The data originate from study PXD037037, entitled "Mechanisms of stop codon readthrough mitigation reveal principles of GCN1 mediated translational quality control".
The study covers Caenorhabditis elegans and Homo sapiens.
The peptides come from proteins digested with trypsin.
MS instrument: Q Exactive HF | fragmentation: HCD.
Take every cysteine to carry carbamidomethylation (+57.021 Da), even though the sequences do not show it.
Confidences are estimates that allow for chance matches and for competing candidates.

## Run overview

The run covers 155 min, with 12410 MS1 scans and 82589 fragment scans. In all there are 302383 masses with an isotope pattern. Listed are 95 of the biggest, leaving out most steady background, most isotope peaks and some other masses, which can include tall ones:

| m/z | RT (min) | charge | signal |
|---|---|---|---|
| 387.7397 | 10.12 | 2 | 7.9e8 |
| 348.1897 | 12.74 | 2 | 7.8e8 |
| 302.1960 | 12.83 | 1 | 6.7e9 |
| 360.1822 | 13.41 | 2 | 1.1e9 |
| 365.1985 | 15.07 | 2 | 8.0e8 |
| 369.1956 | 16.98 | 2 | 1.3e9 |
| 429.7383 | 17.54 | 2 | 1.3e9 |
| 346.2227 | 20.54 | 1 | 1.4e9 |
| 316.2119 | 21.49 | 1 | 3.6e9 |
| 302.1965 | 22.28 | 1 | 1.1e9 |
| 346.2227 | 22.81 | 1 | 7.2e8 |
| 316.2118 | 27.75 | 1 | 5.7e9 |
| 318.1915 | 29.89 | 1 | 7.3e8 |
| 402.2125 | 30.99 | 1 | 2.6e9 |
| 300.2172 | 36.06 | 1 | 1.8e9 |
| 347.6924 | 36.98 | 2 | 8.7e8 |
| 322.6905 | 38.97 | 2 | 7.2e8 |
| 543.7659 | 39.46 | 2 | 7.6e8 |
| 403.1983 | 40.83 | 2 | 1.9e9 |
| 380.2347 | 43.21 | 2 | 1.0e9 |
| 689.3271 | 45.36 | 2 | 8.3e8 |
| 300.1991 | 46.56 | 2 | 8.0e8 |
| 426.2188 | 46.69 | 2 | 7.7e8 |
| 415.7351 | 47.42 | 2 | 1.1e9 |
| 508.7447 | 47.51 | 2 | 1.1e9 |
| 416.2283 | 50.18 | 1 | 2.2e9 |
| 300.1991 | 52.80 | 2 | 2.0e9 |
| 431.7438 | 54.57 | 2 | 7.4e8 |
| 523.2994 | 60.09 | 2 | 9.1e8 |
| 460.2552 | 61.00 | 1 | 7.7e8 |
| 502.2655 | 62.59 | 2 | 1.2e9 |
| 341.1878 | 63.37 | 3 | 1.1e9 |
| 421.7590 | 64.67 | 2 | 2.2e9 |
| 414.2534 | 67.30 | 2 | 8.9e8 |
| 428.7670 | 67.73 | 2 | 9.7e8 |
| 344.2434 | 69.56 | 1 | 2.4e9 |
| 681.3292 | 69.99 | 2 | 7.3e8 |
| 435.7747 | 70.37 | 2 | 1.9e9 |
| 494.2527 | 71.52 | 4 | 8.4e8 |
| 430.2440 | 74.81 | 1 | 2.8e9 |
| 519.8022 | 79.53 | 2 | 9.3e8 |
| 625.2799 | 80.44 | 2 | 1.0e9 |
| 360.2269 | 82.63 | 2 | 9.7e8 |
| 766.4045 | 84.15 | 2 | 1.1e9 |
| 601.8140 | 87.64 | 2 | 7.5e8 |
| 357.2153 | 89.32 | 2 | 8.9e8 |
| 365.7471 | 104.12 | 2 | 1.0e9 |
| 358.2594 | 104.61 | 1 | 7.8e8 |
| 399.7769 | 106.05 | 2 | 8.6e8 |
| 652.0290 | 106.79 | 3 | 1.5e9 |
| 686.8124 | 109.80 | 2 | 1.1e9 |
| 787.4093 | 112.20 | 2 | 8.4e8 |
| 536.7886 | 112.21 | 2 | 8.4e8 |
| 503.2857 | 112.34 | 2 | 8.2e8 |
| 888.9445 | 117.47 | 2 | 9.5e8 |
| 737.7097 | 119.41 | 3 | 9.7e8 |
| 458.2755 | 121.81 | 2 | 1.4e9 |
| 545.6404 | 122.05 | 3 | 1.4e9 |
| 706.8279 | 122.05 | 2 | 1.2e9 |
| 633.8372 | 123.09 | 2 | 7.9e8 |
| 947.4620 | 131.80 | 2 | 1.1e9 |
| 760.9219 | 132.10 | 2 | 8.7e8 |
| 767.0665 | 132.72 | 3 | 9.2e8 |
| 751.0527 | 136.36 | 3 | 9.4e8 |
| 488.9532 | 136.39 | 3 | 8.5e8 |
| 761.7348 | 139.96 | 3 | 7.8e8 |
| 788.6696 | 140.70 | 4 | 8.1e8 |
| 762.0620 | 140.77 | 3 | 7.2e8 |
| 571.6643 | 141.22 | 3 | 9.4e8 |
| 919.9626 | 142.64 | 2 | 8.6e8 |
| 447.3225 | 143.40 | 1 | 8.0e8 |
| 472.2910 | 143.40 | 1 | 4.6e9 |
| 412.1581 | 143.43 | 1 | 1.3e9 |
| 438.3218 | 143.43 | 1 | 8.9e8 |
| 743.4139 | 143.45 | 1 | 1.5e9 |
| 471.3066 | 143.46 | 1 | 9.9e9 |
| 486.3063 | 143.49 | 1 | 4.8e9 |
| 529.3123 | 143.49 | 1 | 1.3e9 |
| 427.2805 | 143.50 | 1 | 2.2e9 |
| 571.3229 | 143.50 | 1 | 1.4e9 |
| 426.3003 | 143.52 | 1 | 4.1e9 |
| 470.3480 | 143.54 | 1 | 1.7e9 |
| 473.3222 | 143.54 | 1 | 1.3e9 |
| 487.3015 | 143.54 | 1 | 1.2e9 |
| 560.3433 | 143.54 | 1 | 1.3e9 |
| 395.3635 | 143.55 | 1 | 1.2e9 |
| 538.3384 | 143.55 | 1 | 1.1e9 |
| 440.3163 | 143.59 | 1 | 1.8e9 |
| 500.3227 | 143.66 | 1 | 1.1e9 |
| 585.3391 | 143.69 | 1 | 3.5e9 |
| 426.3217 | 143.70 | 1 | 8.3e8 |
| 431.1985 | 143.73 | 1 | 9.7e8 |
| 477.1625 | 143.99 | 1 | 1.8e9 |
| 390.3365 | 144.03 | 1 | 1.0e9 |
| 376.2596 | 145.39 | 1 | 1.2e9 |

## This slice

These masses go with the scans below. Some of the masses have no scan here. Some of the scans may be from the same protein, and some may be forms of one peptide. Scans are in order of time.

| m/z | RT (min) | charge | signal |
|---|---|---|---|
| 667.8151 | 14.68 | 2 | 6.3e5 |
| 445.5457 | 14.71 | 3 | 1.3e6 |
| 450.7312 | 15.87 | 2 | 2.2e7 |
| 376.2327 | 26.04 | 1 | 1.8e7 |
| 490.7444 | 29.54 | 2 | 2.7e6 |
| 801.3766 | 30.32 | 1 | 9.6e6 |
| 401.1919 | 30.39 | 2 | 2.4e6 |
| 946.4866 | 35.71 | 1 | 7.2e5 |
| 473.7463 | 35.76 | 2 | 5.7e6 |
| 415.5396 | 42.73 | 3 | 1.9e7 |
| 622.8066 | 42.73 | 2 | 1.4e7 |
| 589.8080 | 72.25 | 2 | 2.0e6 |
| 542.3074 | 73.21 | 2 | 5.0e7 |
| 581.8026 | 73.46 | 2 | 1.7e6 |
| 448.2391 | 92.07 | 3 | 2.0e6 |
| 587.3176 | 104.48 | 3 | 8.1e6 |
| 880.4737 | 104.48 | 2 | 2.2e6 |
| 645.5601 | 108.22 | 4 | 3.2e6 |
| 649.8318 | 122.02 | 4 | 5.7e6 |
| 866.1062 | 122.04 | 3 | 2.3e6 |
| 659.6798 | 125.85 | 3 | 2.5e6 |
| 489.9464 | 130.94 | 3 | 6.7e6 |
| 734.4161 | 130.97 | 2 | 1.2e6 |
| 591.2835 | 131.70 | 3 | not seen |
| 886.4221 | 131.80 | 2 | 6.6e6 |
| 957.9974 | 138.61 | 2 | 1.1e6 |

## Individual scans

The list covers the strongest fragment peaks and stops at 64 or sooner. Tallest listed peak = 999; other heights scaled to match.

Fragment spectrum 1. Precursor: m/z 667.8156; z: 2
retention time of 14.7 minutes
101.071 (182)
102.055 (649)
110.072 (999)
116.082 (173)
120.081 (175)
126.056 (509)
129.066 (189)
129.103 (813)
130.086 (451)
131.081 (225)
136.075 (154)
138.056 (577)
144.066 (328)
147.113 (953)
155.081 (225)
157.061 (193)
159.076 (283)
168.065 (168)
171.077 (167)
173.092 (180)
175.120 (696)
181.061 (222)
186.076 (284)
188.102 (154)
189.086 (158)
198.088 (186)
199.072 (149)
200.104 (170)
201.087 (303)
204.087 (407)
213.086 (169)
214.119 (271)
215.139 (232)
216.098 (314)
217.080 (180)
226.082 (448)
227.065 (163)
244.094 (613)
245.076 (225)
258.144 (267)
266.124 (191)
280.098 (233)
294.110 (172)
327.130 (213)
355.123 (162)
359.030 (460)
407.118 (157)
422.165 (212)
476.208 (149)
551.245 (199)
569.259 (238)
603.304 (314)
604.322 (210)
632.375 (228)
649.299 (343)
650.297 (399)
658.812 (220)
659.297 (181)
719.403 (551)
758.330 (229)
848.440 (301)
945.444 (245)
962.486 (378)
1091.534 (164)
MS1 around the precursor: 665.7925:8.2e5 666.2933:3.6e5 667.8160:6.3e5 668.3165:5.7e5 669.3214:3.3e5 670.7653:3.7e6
Possible sequences:
1. ENENESSLREK | 99%
Source protein: Probable splicing factor, arginine/serine-rich 7 (rsp-7, O01159)
Ion assignments: 147.113 -> y(1) | 632.375 -> y(5) | 719.403 -> y(6) | 848.440 -> y(7) | 962.486 -> y(8) | 1091.534 -> y(9) | 244.094 -> b(2) | 129.103 -> y(1)-H2O | 130.086 -> y(1)-NH3 | 258.144 -> y(2)-H2O | 226.082 -> b(2)-H2O | 227.065 -> b(2)-NH3 | 355.123 -> b(3)-H2O | 102.055 -> a(1) | 216.098 -> a(2) | 658.812 -> precursor-H2O^2 | 659.297 -> precursor-NH3^2

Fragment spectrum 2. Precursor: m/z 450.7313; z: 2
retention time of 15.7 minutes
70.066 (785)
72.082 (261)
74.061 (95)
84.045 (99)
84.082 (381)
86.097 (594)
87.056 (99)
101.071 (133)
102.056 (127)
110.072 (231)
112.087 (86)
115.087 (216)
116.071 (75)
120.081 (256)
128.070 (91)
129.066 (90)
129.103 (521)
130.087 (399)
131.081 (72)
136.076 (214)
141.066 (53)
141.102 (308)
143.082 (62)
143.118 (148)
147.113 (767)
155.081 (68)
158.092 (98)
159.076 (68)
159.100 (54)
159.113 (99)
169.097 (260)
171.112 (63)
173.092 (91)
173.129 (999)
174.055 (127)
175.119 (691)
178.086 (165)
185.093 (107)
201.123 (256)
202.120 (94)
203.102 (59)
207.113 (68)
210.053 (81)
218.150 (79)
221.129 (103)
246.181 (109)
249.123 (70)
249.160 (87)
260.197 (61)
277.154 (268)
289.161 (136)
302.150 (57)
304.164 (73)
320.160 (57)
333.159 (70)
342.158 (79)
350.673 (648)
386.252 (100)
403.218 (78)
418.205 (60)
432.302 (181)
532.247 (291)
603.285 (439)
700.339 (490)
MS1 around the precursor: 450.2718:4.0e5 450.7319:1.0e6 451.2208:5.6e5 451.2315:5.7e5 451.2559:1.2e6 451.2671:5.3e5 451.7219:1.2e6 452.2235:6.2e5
Possible sequences:
1. SIPANENR | 99%
Source protein: Chromatin target of PRMT1 protein C-terminal domain-containing protein (aly-1, Q17561)
Ion assignments: 175.119 -> y(1) | 289.161 -> y(2) | 418.205 -> y(3) | 532.247 -> y(4) | 603.285 -> y(5) | 302.150 -> y(5)^2 | 700.339 -> y(6) | 350.673 -> y(6)^2 | 201.123 -> b(2) | 158.092 -> y(1)-NH3 | 342.158 -> y(6)-NH3^2 | 173.129 -> a(2) | 141.102 -> internal PA-CO | 169.097 -> internal PA | 70.066 -> Imm-P | 84.045 -> Imm-E-H2O | 86.097 -> Imm-L/I | 87.056 -> Imm-N | 102.056 -> Imm-E | 112.087 -> Imm-R-NH3

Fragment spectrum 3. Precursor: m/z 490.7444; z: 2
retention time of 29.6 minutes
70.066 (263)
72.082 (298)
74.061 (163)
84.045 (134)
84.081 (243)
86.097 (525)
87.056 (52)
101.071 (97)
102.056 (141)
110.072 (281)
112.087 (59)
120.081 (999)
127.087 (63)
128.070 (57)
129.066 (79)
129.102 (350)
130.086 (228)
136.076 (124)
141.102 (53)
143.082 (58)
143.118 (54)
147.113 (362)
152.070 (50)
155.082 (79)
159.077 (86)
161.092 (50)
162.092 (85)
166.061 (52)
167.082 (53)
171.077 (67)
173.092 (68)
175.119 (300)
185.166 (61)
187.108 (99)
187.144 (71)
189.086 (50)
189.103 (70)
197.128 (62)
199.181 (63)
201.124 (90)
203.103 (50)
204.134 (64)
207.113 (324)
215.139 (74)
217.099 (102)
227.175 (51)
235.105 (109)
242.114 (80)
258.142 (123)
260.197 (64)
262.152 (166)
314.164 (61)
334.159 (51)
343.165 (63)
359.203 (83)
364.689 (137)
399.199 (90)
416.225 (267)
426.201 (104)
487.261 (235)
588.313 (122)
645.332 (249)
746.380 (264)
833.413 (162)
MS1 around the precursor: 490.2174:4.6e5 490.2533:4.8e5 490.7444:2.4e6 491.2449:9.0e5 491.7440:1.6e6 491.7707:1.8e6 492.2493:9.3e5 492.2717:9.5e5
Possible sequences:
1. FSTGTAGPSR | 99%
Source protein: Chromatin target of PRMT1 protein C-terminal domain-containing protein (aly-1, Q17561)
Ion assignments: 175.119 -> y(1) | 262.152 -> y(2) | 359.203 -> y(3) | 416.225 -> y(4) | 487.261 -> y(5) | 588.313 -> y(6) | 645.332 -> y(7) | 746.380 -> y(8) | 833.413 -> y(9) | 235.105 -> b(2) | 399.199 -> y(4)-NH3 | 314.164 -> y(7)-H2O^2 | 364.689 -> y(8)-H2O^2 | 217.099 -> b(2)-H2O | 207.113 -> a(2) | 101.071 -> internal AG-CO | 127.087 -> internal GP-CO | 129.066 -> internal AG | 155.082 -> internal GP | 159.077 -> internal TG | 161.092 -> internal ST-CO | 171.077 -> internal ST-H2O | 173.092 -> internal TA | 189.086 -> internal ST | 242.114 -> internal GPS | 70.066 -> Imm-P | 74.061 -> Imm-T | 112.087 -> Imm-R-NH3 | 120.081 -> Imm-F

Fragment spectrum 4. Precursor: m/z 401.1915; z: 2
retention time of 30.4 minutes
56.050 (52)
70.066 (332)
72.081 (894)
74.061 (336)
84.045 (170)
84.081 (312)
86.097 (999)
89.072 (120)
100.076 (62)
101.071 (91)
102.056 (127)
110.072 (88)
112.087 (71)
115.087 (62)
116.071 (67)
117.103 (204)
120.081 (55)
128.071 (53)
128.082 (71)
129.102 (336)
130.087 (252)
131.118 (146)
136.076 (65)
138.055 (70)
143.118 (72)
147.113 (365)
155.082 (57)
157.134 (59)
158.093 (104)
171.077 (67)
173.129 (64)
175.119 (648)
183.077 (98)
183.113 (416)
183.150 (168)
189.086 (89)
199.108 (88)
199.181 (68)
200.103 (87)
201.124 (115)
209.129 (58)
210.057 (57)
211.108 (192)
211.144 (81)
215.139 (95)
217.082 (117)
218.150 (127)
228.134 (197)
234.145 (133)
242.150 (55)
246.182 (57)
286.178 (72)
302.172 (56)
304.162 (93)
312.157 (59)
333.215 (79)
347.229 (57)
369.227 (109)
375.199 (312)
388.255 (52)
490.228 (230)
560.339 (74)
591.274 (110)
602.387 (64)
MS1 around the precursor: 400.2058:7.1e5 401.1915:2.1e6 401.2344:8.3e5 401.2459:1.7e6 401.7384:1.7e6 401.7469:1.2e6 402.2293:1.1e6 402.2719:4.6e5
Possible sequences:
1. [-17.0265]-QVTDAER | 98%
Source protein: Large ribosomal subunit protein eL13 (rpl-13, P91128)
Ion assignments: 175.119 -> y(1) | 304.162 -> y(2) | 375.199 -> y(3) | 490.228 -> y(4) | 591.274 -> y(5) | 211.108 -> b(2) | 312.157 -> b(3) | 158.093 -> y(1)-NH3 | 84.045 -> a(1) | 183.113 -> a(2) | 72.081 -> Imm-V | 74.061 -> Imm-T | 101.071 -> Imm-Q | 102.056 -> Imm-E | 112.087 -> Imm-R-NH3

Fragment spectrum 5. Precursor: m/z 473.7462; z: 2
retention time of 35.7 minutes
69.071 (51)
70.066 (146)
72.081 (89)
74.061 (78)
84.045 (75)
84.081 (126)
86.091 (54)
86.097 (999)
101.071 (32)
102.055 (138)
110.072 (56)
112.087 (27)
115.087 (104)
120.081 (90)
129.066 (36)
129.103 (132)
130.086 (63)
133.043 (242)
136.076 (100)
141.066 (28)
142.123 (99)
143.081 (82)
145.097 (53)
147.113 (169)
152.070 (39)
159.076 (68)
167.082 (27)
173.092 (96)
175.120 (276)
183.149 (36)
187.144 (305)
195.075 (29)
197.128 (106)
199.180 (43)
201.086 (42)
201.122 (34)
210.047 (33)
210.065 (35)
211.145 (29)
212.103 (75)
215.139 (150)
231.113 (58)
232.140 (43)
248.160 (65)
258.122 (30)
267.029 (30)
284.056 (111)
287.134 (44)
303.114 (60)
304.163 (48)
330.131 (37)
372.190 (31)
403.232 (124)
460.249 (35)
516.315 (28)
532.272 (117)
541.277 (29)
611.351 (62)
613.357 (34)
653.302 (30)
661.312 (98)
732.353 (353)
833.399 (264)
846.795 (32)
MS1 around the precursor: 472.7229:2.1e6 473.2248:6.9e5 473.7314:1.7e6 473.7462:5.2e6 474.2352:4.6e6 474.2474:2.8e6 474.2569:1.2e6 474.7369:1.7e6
Possible sequences:
1. ITAEEVER | 99%
Source protein: TraB domain-containing protein (CELE_F38A5.2, H2KZA2)
Ion assignments: 175.120 -> y(1) | 304.163 -> y(2) | 403.232 -> y(3) | 532.272 -> y(4) | 661.312 -> y(5) | 732.353 -> y(6) | 833.399 -> y(7) | 215.139 -> b(2) | 287.134 -> y(2)-NH3 | 258.122 -> y(4)-NH3^2 | 197.128 -> b(2)-H2O | 187.144 -> a(2) | 145.097 -> internal TA-CO | 173.092 -> internal TA | 201.086 -> internal AE | 330.131 -> internal AEE | 72.081 -> Imm-V | 74.061 -> Imm-T | 84.045 -> Imm-E-H2O | 86.097 -> Imm-L/I | 102.055 -> Imm-E | 112.087 -> Imm-R-NH3

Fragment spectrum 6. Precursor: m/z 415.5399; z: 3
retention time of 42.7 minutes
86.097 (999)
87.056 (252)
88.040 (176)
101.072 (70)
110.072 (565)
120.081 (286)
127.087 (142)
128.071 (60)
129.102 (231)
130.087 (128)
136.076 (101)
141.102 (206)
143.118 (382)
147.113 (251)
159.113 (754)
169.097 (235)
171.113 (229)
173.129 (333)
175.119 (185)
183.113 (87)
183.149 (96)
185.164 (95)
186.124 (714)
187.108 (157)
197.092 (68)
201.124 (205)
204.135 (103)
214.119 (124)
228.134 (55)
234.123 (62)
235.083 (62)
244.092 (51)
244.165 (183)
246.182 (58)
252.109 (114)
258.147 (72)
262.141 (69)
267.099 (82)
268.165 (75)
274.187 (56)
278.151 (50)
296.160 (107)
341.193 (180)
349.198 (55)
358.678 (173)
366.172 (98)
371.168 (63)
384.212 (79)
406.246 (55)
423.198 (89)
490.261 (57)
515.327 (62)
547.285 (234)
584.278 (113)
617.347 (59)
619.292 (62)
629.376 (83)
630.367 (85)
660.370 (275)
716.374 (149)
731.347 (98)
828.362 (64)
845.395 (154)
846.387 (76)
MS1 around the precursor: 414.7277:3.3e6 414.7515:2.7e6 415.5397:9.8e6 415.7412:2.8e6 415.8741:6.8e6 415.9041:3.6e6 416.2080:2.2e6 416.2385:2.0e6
Possible sequences:
1. NVSVNFNEHGK | 99%
Source protein: Chromatin target of PRMT1 protein C-terminal domain-containing protein (aly-1, Q17561)
Ion assignments: 147.113 -> y(1) | 204.135 -> y(2) | 341.193 -> y(3) | 584.278 -> y(5) | 731.347 -> y(6) | 366.172 -> y(6)^2 | 845.395 -> y(7) | 423.198 -> y(7)^2 | 214.119 -> b(2) | 129.102 -> y(1)-H2O | 130.087 -> y(1)-NH3 | 187.108 -> y(2)-NH3 | 828.362 -> y(7)-NH3 | 197.092 -> b(2)-NH3 | 87.056 -> a(1) | 186.124 -> a(2) | 110.072 -> Imm-H | 120.081 -> Imm-F

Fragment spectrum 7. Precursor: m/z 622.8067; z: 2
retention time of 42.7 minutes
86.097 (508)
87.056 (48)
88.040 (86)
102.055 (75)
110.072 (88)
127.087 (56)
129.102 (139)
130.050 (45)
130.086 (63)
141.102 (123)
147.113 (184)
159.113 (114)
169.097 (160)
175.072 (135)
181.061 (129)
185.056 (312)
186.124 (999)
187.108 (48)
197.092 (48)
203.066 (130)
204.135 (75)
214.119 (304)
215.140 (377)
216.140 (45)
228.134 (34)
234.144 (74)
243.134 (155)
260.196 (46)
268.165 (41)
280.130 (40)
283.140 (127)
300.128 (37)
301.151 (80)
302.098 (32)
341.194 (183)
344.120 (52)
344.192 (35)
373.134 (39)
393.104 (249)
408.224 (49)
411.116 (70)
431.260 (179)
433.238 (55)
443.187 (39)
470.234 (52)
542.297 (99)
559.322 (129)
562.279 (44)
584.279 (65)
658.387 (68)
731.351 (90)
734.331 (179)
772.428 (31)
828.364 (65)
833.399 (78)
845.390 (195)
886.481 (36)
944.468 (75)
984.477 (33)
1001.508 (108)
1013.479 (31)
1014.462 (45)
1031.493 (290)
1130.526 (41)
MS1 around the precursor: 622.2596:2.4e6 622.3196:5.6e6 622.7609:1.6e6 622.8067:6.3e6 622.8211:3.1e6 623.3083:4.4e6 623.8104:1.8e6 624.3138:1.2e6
The same neutral mass as scan 6, in a different charge state and at about the same time. The peaks in common include scan 6's b(2), y(1), y(2), y(3), y(5), y(6) and y(7).
Possible sequences:
1. NVSVNFNEHGK | 99%
Source protein: Chromatin target of PRMT1 protein C-terminal domain-containing protein (aly-1, Q17561)
Ion assignments: 147.113 -> y(1) | 204.135 -> y(2) | 341.194 -> y(3) | 470.234 -> y(4) | 584.279 -> y(5) | 731.351 -> y(6) | 845.390 -> y(7) | 944.468 -> y(8) | 1031.493 -> y(9) | 214.119 -> b(2) | 301.151 -> b(3) | 129.102 -> y(1)-H2O | 130.086 -> y(1)-NH3 | 187.108 -> y(2)-NH3 | 828.364 -> y(7)-NH3 | 1013.479 -> y(9)-H2O | 1014.462 -> y(9)-NH3 | 197.092 -> b(2)-NH3 | 283.140 -> b(3)-H2O | 87.056 -> a(1) | 186.124 -> a(2) | 102.055 -> Imm-E | 110.072 -> Imm-H

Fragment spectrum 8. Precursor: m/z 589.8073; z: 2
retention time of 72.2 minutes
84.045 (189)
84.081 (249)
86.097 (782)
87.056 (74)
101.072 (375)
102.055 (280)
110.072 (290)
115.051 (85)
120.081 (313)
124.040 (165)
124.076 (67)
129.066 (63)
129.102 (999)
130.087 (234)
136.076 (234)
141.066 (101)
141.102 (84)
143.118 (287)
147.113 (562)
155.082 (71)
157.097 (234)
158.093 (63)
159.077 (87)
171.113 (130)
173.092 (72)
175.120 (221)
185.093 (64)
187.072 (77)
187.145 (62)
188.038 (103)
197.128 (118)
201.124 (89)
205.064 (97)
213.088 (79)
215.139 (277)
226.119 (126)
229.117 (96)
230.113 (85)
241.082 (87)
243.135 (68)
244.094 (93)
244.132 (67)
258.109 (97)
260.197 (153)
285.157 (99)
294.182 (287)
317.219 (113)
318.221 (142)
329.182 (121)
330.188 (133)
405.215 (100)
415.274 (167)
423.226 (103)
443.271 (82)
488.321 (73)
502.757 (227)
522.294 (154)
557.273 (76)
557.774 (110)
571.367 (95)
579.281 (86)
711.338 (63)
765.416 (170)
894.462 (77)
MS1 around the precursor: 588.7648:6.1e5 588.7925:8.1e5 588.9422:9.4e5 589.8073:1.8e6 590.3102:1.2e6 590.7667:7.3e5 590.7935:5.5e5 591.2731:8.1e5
Possible sequences:
1. GVQEGSVVEFK | 99%
Source protein: Protein cbp-1 (cbp-1, P34545)
Ion assignments: 147.113 -> y(1) | 294.182 -> y(2) | 423.226 -> y(3) | 522.294 -> y(4) | 765.416 -> y(7) | 894.462 -> y(8) | 157.097 -> b(2) | 285.157 -> b(3) | 130.087 -> y(1)-NH3 | 405.215 -> y(3)-H2O | 502.757 -> y(9)-H2O^2 | 129.102 -> a(2) | 226.119 -> internal GSV-H2O | 244.132 -> internal GSV | 84.045 -> Imm-E-H2O | 84.081 -> Imm-K-NH3 | 101.072 -> Imm-Q | 102.055 -> Imm-E | 120.081 -> Imm-F

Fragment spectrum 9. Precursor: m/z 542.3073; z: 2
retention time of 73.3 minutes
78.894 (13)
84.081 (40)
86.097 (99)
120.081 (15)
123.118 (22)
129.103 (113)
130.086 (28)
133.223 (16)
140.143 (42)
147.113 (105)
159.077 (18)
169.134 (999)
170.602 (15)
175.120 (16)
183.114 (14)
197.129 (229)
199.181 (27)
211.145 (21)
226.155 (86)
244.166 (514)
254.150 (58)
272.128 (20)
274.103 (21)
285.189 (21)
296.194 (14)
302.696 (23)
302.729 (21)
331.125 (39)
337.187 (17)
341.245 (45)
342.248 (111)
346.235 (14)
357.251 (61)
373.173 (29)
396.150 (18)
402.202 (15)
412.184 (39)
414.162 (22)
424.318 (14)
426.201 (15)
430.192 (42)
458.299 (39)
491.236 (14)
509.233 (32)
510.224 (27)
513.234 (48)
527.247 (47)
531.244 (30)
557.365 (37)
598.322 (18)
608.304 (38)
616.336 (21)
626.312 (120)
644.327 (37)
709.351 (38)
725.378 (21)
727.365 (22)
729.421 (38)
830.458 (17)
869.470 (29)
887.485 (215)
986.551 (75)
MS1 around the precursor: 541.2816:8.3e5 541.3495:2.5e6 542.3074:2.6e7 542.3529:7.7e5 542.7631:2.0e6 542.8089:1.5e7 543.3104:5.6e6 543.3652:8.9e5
Possible sequences:
1. PVGTGDVTLPK | 99%
Source protein: Chromatin target of PRMT1 protein C-terminal domain-containing protein (aly-1, Q17561)
Ion assignments: 147.113 -> y(1) | 244.166 -> y(2) | 357.251 -> y(3) | 458.299 -> y(4) | 557.365 -> y(5) | 729.421 -> y(7) | 830.458 -> y(8) | 887.485 -> y(9) | 986.551 -> y(10) | 197.129 -> b(2) | 254.150 -> b(3) | 527.247 -> b(6) | 626.312 -> b(7) | 727.365 -> b(8) | 129.103 -> y(1)-H2O | 130.086 -> y(1)-NH3 | 869.470 -> y(9)-H2O | 337.187 -> b(4)-H2O | 509.233 -> b(6)-H2O | 608.304 -> b(7)-H2O | 709.351 -> b(8)-H2O | 169.134 -> a(2) | 226.155 -> a(3) | 598.322 -> a(7) | 159.077 -> internal GT | 211.145 -> internal LP | 274.103 -> internal TGD | 331.125 -> internal GTGD | 373.173 -> internal TGDV | 84.081 -> Imm-K-NH3 | 86.097 -> Imm-L/I

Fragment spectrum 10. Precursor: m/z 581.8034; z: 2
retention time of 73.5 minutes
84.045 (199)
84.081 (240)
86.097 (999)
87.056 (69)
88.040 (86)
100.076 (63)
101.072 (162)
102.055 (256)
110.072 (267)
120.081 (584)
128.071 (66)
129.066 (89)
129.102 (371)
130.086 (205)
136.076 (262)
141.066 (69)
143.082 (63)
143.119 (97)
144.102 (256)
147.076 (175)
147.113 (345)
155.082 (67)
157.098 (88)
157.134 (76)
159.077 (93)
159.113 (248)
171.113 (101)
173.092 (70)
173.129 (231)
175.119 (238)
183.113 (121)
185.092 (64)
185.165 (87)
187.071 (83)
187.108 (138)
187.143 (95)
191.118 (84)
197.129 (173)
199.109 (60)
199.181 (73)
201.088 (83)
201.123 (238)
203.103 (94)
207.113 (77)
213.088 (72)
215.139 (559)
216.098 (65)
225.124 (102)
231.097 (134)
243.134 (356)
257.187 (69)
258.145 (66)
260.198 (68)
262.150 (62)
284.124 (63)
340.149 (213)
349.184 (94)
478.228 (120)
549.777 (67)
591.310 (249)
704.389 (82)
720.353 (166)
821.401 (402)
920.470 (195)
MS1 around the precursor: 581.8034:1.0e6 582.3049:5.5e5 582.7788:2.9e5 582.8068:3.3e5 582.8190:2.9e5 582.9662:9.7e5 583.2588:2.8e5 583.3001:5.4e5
Possible sequences:
1. ELVTEIESSR | 99%
Source protein: Translation initiation factor eIF2B subunit beta (eif-2bbeta, Q9XWD5)
Ion assignments: 175.119 -> y(1) | 262.150 -> y(2) | 349.184 -> y(3) | 478.228 -> y(4) | 591.310 -> y(5) | 720.353 -> y(6) | 821.401 -> y(7) | 920.470 -> y(8) | 243.134 -> b(2) | 225.124 -> b(2)-H2O | 102.055 -> a(1) | 215.139 -> a(2) | 84.045 -> Imm-E-H2O | 86.097 -> Imm-L/I

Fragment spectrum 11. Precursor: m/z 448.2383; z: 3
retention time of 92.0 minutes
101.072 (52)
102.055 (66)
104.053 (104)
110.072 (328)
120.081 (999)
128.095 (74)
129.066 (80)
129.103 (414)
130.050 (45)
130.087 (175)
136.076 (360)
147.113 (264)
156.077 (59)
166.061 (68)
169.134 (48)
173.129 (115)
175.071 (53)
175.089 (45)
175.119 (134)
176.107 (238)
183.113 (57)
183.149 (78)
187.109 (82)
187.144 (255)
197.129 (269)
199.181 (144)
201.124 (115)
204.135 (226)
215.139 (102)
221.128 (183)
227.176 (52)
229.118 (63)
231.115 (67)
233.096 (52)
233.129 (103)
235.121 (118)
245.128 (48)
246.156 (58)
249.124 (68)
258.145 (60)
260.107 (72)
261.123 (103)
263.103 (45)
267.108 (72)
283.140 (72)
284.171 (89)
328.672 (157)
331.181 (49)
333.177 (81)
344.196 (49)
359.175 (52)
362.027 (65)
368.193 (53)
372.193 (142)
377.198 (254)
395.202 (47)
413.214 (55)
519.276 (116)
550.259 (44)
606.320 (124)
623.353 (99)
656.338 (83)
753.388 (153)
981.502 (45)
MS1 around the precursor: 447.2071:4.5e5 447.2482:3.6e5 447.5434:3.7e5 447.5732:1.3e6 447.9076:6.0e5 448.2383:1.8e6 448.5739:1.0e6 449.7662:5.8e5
Possible sequences:
1. FTIIDPHSVEGK | 99%
Source protein: AAA+ ATPase domain-containing protein (ppgn-1, G5EDB6)
Ion assignments: 147.113 -> y(1) | 204.135 -> y(2) | 333.177 -> y(3) | 519.276 -> y(5) | 656.338 -> y(6) | 328.672 -> y(6)^2 | 753.388 -> y(7) | 377.198 -> y(7)^2 | 981.502 -> y(9) | 249.124 -> b(2) | 129.103 -> y(1)-H2O | 130.087 -> y(1)-NH3 | 187.109 -> y(2)-NH3 | 368.193 -> y(7)-H2O^2 | 231.115 -> b(2)-H2O | 344.196 -> b(3)-H2O | 221.128 -> a(2) | 187.144 -> internal TI-CO | 197.129 -> internal TI-H2O | 199.181 -> internal II-CO | 201.124 -> internal ID-CO | 215.139 -> internal TI | 227.176 -> internal II | 229.118 -> internal ID | 235.121 -> internal PH | 550.259 -> internal PHSVE | 102.055 -> Imm-E | 110.072 -> Imm-H | 120.081 -> Imm-F

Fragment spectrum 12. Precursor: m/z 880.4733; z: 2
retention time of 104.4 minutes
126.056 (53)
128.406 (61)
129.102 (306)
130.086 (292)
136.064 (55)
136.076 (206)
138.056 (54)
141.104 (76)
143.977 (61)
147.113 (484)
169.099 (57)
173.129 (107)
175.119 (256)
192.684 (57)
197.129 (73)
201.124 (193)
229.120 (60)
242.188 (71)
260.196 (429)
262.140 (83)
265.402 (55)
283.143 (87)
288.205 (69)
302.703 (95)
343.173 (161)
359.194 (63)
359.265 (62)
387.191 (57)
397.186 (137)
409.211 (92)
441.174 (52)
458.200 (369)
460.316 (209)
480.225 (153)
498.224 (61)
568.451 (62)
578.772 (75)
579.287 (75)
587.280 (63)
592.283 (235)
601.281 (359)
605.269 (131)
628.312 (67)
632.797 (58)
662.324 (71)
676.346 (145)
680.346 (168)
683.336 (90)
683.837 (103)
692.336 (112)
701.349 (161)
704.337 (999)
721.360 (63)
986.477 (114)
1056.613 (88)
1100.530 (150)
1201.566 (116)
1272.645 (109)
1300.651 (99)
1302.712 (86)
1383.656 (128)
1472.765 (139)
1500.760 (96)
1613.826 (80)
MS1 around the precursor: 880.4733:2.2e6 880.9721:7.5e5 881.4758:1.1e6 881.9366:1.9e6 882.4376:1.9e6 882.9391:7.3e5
Possible sequences:
1. RADDFVPNANTVTVLK | 99%
Source protein: TraB domain-containing protein (CELE_F38A5.2, H2KZA2)
Ion assignments: 147.113 -> y(1) | 260.196 -> y(2) | 359.265 -> y(3) | 460.316 -> y(4) | 1056.613 -> y(10) | 343.173 -> b(3) | 458.200 -> b(4) | 605.269 -> b(5) | 704.337 -> b(6) | 986.477 -> b(9) | 1100.530 -> b(10) | 1201.566 -> b(11) | 601.281 -> b(11)^2 | 1300.651 -> b(12) | 701.349 -> b(13)^2 | 1500.760 -> b(14) | 1613.826 -> b(15) | 129.102 -> y(1)-H2O | 130.086 -> y(1)-NH3 | 242.188 -> y(2)-H2O | 441.174 -> b(4)-NH3 | 592.283 -> b(11)-H2O^2 | 1383.656 -> b(13)-H2O | 692.336 -> b(13)-H2O^2 | 676.346 -> a(6) | 1272.645 -> a(12) | 173.129 -> internal TV-CO | 197.129 -> internal VP | 201.124 -> internal TV | 283.143 -> internal PNA | 397.186 -> internal PNAN

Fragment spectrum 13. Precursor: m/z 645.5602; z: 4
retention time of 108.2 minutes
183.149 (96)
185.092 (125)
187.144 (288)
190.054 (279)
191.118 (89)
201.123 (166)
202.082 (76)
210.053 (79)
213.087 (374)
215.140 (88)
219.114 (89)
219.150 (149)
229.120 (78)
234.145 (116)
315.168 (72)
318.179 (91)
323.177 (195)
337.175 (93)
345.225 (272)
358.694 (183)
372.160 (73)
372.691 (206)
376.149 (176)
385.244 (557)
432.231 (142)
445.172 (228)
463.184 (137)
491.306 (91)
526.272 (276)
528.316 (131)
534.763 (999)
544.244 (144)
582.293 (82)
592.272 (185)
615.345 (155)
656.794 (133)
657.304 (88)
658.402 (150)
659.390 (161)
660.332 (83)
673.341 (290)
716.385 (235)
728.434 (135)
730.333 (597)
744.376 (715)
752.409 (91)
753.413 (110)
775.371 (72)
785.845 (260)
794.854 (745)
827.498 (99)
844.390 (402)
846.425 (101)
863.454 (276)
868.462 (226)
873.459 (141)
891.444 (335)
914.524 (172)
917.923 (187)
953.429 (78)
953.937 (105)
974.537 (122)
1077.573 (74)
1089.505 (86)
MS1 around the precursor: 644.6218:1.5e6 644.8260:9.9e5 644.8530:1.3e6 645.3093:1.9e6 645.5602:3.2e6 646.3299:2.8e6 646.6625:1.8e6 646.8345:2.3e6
Possible sequences:
1. SGRGPAFAFVEFEDHRDAEDAVR selected as M+1 | 99%
Source protein: Probable splicing factor, arginine/serine-rich 3 (rsp-3, Q9NEW6)
Ion assignments: 345.225 -> y(3) | 660.332 -> y(6) | 534.763 -> y(9)^2 | 592.272 -> y(10)^2 | 656.794 -> y(11)^2 | 730.333 -> y(12)^2 | 794.854 -> y(13)^2 | 844.390 -> y(14)^2 | 917.923 -> y(15)^2 | 953.429 -> y(16)^2 | 526.272 -> b(6) | 673.341 -> b(7) | 337.175 -> b(7)^2 | 744.376 -> b(8) | 372.691 -> b(8)^2 | 891.444 -> b(9) | 785.845 -> y(13)-H2O^2 | 219.114 -> b(5)-H2O^2 | 716.385 -> a(8) | 863.454 -> a(9) | 201.123 -> internal VE-CO | 229.120 -> internal VE | 318.179 -> internal AFV | 953.937 -> y(16)^2 M+1

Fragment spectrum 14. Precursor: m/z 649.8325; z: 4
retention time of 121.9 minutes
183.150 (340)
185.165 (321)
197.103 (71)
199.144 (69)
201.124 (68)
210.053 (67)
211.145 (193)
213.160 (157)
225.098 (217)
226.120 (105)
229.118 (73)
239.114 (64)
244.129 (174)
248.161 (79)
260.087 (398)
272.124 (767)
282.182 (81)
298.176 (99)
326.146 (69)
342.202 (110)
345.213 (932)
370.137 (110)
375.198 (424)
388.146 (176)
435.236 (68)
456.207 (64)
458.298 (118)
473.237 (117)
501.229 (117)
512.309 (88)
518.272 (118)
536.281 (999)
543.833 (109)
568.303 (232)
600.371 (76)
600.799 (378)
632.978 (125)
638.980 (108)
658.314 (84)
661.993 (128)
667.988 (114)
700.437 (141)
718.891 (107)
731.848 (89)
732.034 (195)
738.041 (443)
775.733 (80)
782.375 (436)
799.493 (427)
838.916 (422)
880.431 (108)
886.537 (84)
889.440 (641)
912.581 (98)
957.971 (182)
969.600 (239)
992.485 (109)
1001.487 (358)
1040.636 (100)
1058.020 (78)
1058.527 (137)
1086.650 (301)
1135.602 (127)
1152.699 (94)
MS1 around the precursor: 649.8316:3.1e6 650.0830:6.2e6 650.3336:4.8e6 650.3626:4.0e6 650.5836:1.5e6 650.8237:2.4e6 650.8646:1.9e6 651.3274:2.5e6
Possible sequences:
1. GDVLPLSHTITFDEPRQVTDAER | 99%
Source protein: Large ribosomal subunit protein eL13 (rpl-13, P91128)
Ion assignments: 375.198 -> y(3) | 536.281 -> y(9)^2 | 600.799 -> y(10)^2 | 658.314 -> y(11)^2 | 731.848 -> y(12)^2 | 782.375 -> y(13)^2 | 838.916 -> y(14)^2 | 889.440 -> y(15)^2 | 957.971 -> y(16)^2 | 638.980 -> y(16)^3 | 1001.487 -> y(17)^2 | 667.988 -> y(17)^3 | 1058.020 -> y(18)^2 | 738.041 -> y(19)^3 | 775.733 -> y(20)^3 | 272.124 -> b(3) | 880.431 -> y(15)-H2O^2 | 992.485 -> y(17)-H2O^2 | 244.129 -> a(3) | 183.150 -> internal LP-CO | 185.165 -> internal VL-CO | 197.103 -> internal SH-CO | 201.124 -> internal LS | 211.145 -> internal LP | 213.160 -> internal VL | 225.098 -> internal SH | 239.114 -> internal HT | 298.176 -> internal PLS | 326.146 -> internal SHT | 435.236 -> internal PLSH | 1058.527 -> y(18)^2 M+1

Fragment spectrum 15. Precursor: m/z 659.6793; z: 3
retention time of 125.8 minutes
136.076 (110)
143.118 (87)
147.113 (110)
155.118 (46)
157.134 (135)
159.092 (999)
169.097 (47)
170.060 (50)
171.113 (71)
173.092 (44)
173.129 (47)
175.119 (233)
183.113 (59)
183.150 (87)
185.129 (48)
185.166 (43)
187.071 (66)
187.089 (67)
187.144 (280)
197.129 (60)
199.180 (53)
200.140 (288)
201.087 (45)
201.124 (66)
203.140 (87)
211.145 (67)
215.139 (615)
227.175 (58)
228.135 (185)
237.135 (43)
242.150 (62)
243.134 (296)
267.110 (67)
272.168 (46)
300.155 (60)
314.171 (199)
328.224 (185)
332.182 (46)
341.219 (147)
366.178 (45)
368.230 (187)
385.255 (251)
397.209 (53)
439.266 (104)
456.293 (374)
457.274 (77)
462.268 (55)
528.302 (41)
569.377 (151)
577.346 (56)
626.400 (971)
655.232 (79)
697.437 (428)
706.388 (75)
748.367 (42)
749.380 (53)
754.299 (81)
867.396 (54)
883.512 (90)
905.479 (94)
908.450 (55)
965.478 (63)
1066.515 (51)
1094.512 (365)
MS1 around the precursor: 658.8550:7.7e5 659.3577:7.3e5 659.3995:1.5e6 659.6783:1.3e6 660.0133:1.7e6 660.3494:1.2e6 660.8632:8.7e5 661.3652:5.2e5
Possible sequences:
1. NLIVHESDGEWAGIAPIR | 99%
Source protein: DNA polymerase delta catalytic subunit (F10C2.4, P90829)
Ion assignments: 175.119 -> y(1) | 385.255 -> y(3) | 456.293 -> y(4) | 569.377 -> y(5) | 626.400 -> y(6) | 697.437 -> y(7) | 883.512 -> y(8) | 228.135 -> b(2) | 341.219 -> b(3) | 577.346 -> b(5) | 706.388 -> b(6) | 908.450 -> b(8) | 965.478 -> b(9) | 1094.512 -> b(10) | 368.230 -> y(3)-NH3 | 439.266 -> y(4)-NH3 | 200.140 -> a(2) | 1066.515 -> a(10) | 143.118 -> internal GI-CO | 157.134 -> internal IA-CO | 169.097 -> internal AP | 171.113 -> internal GI | 183.150 -> internal PI-CO | 185.129 -> internal IA | 187.071 -> internal GE | 199.180 -> internal LI-CO | 211.145 -> internal PI | 227.175 -> internal LI | 237.135 -> internal VH | 242.150 -> internal AGI | 267.110 -> internal HE | 366.178 -> internal VHE | 159.092 -> Imm-W

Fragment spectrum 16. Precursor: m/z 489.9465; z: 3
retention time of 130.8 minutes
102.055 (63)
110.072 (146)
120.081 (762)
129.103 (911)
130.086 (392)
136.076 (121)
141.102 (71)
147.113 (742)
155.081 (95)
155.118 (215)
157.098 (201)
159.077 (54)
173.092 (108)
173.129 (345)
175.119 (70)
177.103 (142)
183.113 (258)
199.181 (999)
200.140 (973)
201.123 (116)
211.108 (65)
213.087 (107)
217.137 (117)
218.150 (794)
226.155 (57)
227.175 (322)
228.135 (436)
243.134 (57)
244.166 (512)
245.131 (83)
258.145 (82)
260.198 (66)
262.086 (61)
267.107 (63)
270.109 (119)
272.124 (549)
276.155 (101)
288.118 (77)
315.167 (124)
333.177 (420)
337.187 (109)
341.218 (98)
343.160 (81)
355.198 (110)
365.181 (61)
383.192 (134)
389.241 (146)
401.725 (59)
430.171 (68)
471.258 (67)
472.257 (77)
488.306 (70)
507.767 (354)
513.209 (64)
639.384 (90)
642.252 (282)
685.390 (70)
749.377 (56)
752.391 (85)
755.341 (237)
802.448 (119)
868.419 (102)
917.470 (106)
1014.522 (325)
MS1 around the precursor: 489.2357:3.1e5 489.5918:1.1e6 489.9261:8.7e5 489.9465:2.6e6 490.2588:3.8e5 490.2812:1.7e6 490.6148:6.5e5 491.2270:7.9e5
Possible sequences:
1. LLNIPDYHEIIK | 99%
Source protein: Protein cbp-1 (cbp-1, P34545)
Ion assignments: 147.113 -> y(1) | 260.198 -> y(2) | 639.384 -> y(5) | 802.448 -> y(6) | 401.725 -> y(6)^2 | 917.470 -> y(7) | 1014.522 -> y(8) | 507.767 -> y(8)^2 | 227.175 -> b(2) | 341.218 -> b(3) | 129.103 -> y(1)-H2O | 130.086 -> y(1)-NH3 | 199.181 -> a(2) | 430.171 -> internal YHE | 513.209 -> internal PDYH | 642.252 -> internal PDYHE | 755.341 -> internal PDYHEI | 102.055 -> Imm-E | 110.072 -> Imm-H | 136.076 -> Imm-Y

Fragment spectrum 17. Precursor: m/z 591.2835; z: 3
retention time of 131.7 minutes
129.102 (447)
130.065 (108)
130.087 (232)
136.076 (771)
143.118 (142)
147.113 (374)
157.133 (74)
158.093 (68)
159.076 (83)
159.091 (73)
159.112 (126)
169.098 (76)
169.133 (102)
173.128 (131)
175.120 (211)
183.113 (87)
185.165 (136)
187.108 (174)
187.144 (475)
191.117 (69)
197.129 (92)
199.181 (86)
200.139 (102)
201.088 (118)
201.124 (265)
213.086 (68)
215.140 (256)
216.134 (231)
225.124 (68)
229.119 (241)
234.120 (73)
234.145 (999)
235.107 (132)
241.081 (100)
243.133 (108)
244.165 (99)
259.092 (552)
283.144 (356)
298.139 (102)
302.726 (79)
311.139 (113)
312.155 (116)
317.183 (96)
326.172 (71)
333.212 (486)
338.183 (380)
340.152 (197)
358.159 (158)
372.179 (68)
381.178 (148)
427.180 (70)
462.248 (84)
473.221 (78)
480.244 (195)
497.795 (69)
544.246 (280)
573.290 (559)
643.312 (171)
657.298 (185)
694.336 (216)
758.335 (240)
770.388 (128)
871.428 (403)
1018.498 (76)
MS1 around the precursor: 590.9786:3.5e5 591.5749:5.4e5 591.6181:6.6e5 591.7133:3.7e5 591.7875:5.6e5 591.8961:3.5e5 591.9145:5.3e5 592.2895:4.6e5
Possible sequences:
1. TLEELDAELDVYM[+15.9949]SK | 99%
Source protein: Chromatin target of PRMT1 protein C-terminal domain-containing protein (aly-1, Q17561)
Ion assignments: 147.113 -> y(1) | 234.145 -> y(2) | 381.178 -> y(3) | 544.246 -> y(4) | 643.312 -> y(5) | 758.335 -> y(6) | 871.428 -> y(7) | 215.140 -> b(2) | 473.221 -> b(4) | 129.102 -> y(1)-H2O | 130.087 -> y(1)-NH3 | 216.134 -> y(2)-H2O | 317.183 -> y(3)-CH4SO | 480.244 -> y(4)-CH4SO | 694.336 -> y(6)-CH4SO | 197.129 -> b(2)-H2O | 326.172 -> b(3)-H2O | 187.144 -> a(2) | 340.152 -> internal ELD-H2O | 358.159 -> internal ELD | 372.179 -> internal LEE | 136.076 -> Imm-Y

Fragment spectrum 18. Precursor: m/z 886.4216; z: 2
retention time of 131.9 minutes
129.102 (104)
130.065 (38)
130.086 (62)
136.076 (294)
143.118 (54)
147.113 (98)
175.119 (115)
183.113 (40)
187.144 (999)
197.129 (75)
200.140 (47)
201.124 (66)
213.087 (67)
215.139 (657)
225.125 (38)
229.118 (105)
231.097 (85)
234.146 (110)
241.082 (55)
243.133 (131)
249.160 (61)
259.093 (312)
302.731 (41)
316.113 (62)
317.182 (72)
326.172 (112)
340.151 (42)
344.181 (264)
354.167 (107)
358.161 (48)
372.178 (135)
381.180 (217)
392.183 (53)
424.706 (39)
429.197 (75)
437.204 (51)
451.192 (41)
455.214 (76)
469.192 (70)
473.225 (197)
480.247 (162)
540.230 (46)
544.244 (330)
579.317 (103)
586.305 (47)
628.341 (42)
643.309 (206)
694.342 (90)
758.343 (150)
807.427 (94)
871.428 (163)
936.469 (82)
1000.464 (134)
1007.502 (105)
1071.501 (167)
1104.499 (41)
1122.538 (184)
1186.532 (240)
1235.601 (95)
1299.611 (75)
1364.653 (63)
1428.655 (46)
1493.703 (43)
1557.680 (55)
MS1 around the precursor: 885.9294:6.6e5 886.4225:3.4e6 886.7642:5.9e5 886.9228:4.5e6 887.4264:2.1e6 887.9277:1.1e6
The same neutral mass as scan 17, at another charge and at about the same time. The peaks in common include that scan's b(4), y(1), y(2), y(3), y(4), y(5), y(6) and y(7).
Possible sequences:
1. TLEELDAELDVYM[+15.9949]SK | 99%
Source protein: Chromatin target of PRMT1 protein C-terminal domain-containing protein (aly-1, Q17561)
Ion assignments: 147.113 -> y(1) | 234.146 -> y(2) | 381.180 -> y(3) | 544.244 -> y(4) | 643.309 -> y(5) | 758.343 -> y(6) | 871.428 -> y(7) | 1000.464 -> y(8) | 1071.501 -> y(9) | 1186.532 -> y(10) | 1299.611 -> y(11) | 1428.655 -> y(12) | 215.139 -> b(2) | 344.181 -> b(3) | 473.225 -> b(4) | 586.305 -> b(5) | 129.102 -> y(1)-H2O | 130.086 -> y(1)-NH3 | 317.182 -> y(3)-CH4SO | 480.247 -> y(4)-CH4SO | 579.317 -> y(5)-CH4SO | 694.342 -> y(6)-CH4SO | 807.427 -> y(7)-CH4SO | 936.469 -> y(8)-CH4SO | 1007.502 -> y(9)-CH4SO | 1122.538 -> y(10)-CH4SO | 1364.653 -> y(12)-CH4SO | 1493.703 -> y(13)-CH4SO | 197.129 -> b(2)-H2O | 326.172 -> b(3)-H2O | 455.214 -> b(4)-H2O | 187.144 -> a(2) | 201.124 -> internal LD-CO | 225.125 -> internal LE-H2O | 229.118 -> internal LD | 231.097 -> internal EE-CO | 241.082 -> internal EE-H2O | 243.133 -> internal LE | 259.093 -> internal EE | 316.113 -> internal DAE | 340.151 -> internal ELD-H2O | 354.167 -> internal LEE-H2O | 358.161 -> internal ELD | 372.178 -> internal LEE | 429.197 -> internal ELDA | 136.076 -> Imm-Y

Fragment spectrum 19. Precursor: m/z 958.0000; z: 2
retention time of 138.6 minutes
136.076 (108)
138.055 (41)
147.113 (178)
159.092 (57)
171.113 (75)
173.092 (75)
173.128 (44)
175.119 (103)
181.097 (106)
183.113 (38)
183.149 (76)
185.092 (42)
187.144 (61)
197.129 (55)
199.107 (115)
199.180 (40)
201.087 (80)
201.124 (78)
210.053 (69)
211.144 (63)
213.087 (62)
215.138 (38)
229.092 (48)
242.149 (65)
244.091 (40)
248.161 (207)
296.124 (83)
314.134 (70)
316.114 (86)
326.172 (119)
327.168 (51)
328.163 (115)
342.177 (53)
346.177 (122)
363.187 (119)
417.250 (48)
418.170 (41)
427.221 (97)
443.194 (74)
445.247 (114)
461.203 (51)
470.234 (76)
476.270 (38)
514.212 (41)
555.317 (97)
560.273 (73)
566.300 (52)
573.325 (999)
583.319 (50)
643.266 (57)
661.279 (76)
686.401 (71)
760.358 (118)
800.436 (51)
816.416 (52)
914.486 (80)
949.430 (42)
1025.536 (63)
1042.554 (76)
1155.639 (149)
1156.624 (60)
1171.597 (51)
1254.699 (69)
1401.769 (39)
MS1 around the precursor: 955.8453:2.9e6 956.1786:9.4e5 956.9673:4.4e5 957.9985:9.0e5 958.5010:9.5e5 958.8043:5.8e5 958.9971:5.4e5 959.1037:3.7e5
Possible sequences:
1. AEDPTFVLQNNIPLDTK | 99%
Source protein: DNA polymerase delta catalytic subunit (F10C2.4, P90829)
Ion assignments: 147.113 -> y(1) | 248.161 -> y(2) | 363.187 -> y(3) | 476.270 -> y(4) | 573.325 -> y(5) | 686.401 -> y(6) | 800.436 -> y(7) | 914.486 -> y(8) | 1042.554 -> y(9) | 1155.639 -> y(10) | 1254.699 -> y(11) | 1401.769 -> y(12) | 201.087 -> b(2) | 316.114 -> b(3) | 514.212 -> b(5) | 661.279 -> b(6) | 760.358 -> b(7) | 555.317 -> y(5)-H2O | 1025.536 -> y(9)-NH3 | 643.266 -> b(6)-H2O | 173.092 -> a(2) | 171.113 -> internal PT-CO | 181.097 -> internal PT-H2O | 183.149 -> internal IP-CO | 185.092 -> internal DP-CO | 199.107 -> internal PT | 211.144 -> internal IP | 213.087 -> internal DP | 229.092 -> internal NN | 242.149 -> internal LQ | 296.124 -> internal DPT-H2O | 314.134 -> internal DPT | 326.172 -> internal PLD | 328.163 -> internal PTF-H2O | 342.177 -> internal NNI | 346.177 -> internal PTF | 427.221 -> internal PLDT | 445.247 -> internal PTFV | 461.203 -> internal DPTF | 470.234 -> internal LQNN

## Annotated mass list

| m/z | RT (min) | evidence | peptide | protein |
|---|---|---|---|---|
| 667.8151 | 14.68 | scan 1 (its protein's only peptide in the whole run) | ENENESSLREK | rsp-7 (rests on one peptide) |
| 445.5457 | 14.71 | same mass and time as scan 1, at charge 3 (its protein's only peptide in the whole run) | ENENESSLREK | rsp-7 (rests on one peptide) |
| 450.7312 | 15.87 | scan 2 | SIPANENR | aly-1 |
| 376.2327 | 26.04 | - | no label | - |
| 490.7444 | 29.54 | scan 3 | FSTGTAGPSR | aly-1 |
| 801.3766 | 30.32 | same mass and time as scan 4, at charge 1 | [-17.0265]-QVTDAER | rpl-13 |
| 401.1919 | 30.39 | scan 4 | [-17.0265]-QVTDAER | rpl-13 |
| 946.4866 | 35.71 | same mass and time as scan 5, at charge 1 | ITAEEVER | TraB domain-containing protein (H2KZA2) |
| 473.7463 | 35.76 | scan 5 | ITAEEVER | TraB domain-containing protein (H2KZA2) |
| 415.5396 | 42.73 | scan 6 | NVSVNFNEHGK | aly-1 |
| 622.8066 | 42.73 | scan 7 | NVSVNFNEHGK | aly-1 |
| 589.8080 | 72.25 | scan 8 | GVQEGSVVEFK | cbp-1 |
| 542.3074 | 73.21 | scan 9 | PVGTGDVTLPK | aly-1 |
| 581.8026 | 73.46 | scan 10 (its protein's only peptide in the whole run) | ELVTEIESSR | eif-2bbeta (rests on one peptide) |
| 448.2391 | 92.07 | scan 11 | FTIIDPHSVEGK | ppgn-1 |
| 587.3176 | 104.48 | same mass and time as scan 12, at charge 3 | RADDFVPNANTVTVLK | TraB domain-containing protein (H2KZA2) |
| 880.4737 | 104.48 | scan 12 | RADDFVPNANTVTVLK | TraB domain-containing protein (H2KZA2) |
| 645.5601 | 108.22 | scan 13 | SGRGPAFAFVEFEDHRDAEDAVR selected as M+1 | rsp-3 |
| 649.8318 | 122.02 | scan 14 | GDVLPLSHTITFDEPRQVTDAER | rpl-13 |
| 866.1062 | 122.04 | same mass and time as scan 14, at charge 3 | GDVLPLSHTITFDEPRQVTDAER | rpl-13 |
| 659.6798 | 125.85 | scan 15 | NLIVHESDGEWAGIAPIR | F10C2.4 |
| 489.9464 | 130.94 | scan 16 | LLNIPDYHEIIK | cbp-1 |
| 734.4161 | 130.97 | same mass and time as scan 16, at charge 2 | LLNIPDYHEIIK | cbp-1 |
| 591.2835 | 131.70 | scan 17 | TLEELDAELDVYM[+15.9949]SK | aly-1 |
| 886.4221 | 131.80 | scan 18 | TLEELDAELDVYM[+15.9949]SK | aly-1 |
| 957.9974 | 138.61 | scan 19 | AEDPTFVLQNNIPLDTK | F10C2.4 |

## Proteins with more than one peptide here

- Scans 2, 3, 6, 7, 9, 17 and 18: 5 peptides of Chromatin target of PRMT1 protein C-terminal domain-containing protein (aly-1, Q17561). These scans cover residues 35-44, 63-70, 99-120 and 208-222 of its 223 residues.
- Scans 4 and 14: 2 peptides of Large ribosomal subunit protein eL13 (rpl-13, P91128). These scans cover residues 152-174 of its 207 residues.
- Scans 5 and 12: 2 peptides of TraB domain-containing protein (CELE_F38A5.2, H2KZA2). These scans cover residues 113-128 and 307-314 of its 452 residues.
- Scans 8 and 16: 2 peptides of Protein cbp-1 (cbp-1, P34545). These scans cover residues 897-908 and 1301-1311 of its 2017 residues.
- Scans 15 and 19: 2 peptides of DNA polymerase delta catalytic subunit (F10C2.4, P90829). These scans cover residues 264-281 and 909-925 of its 1081 residues.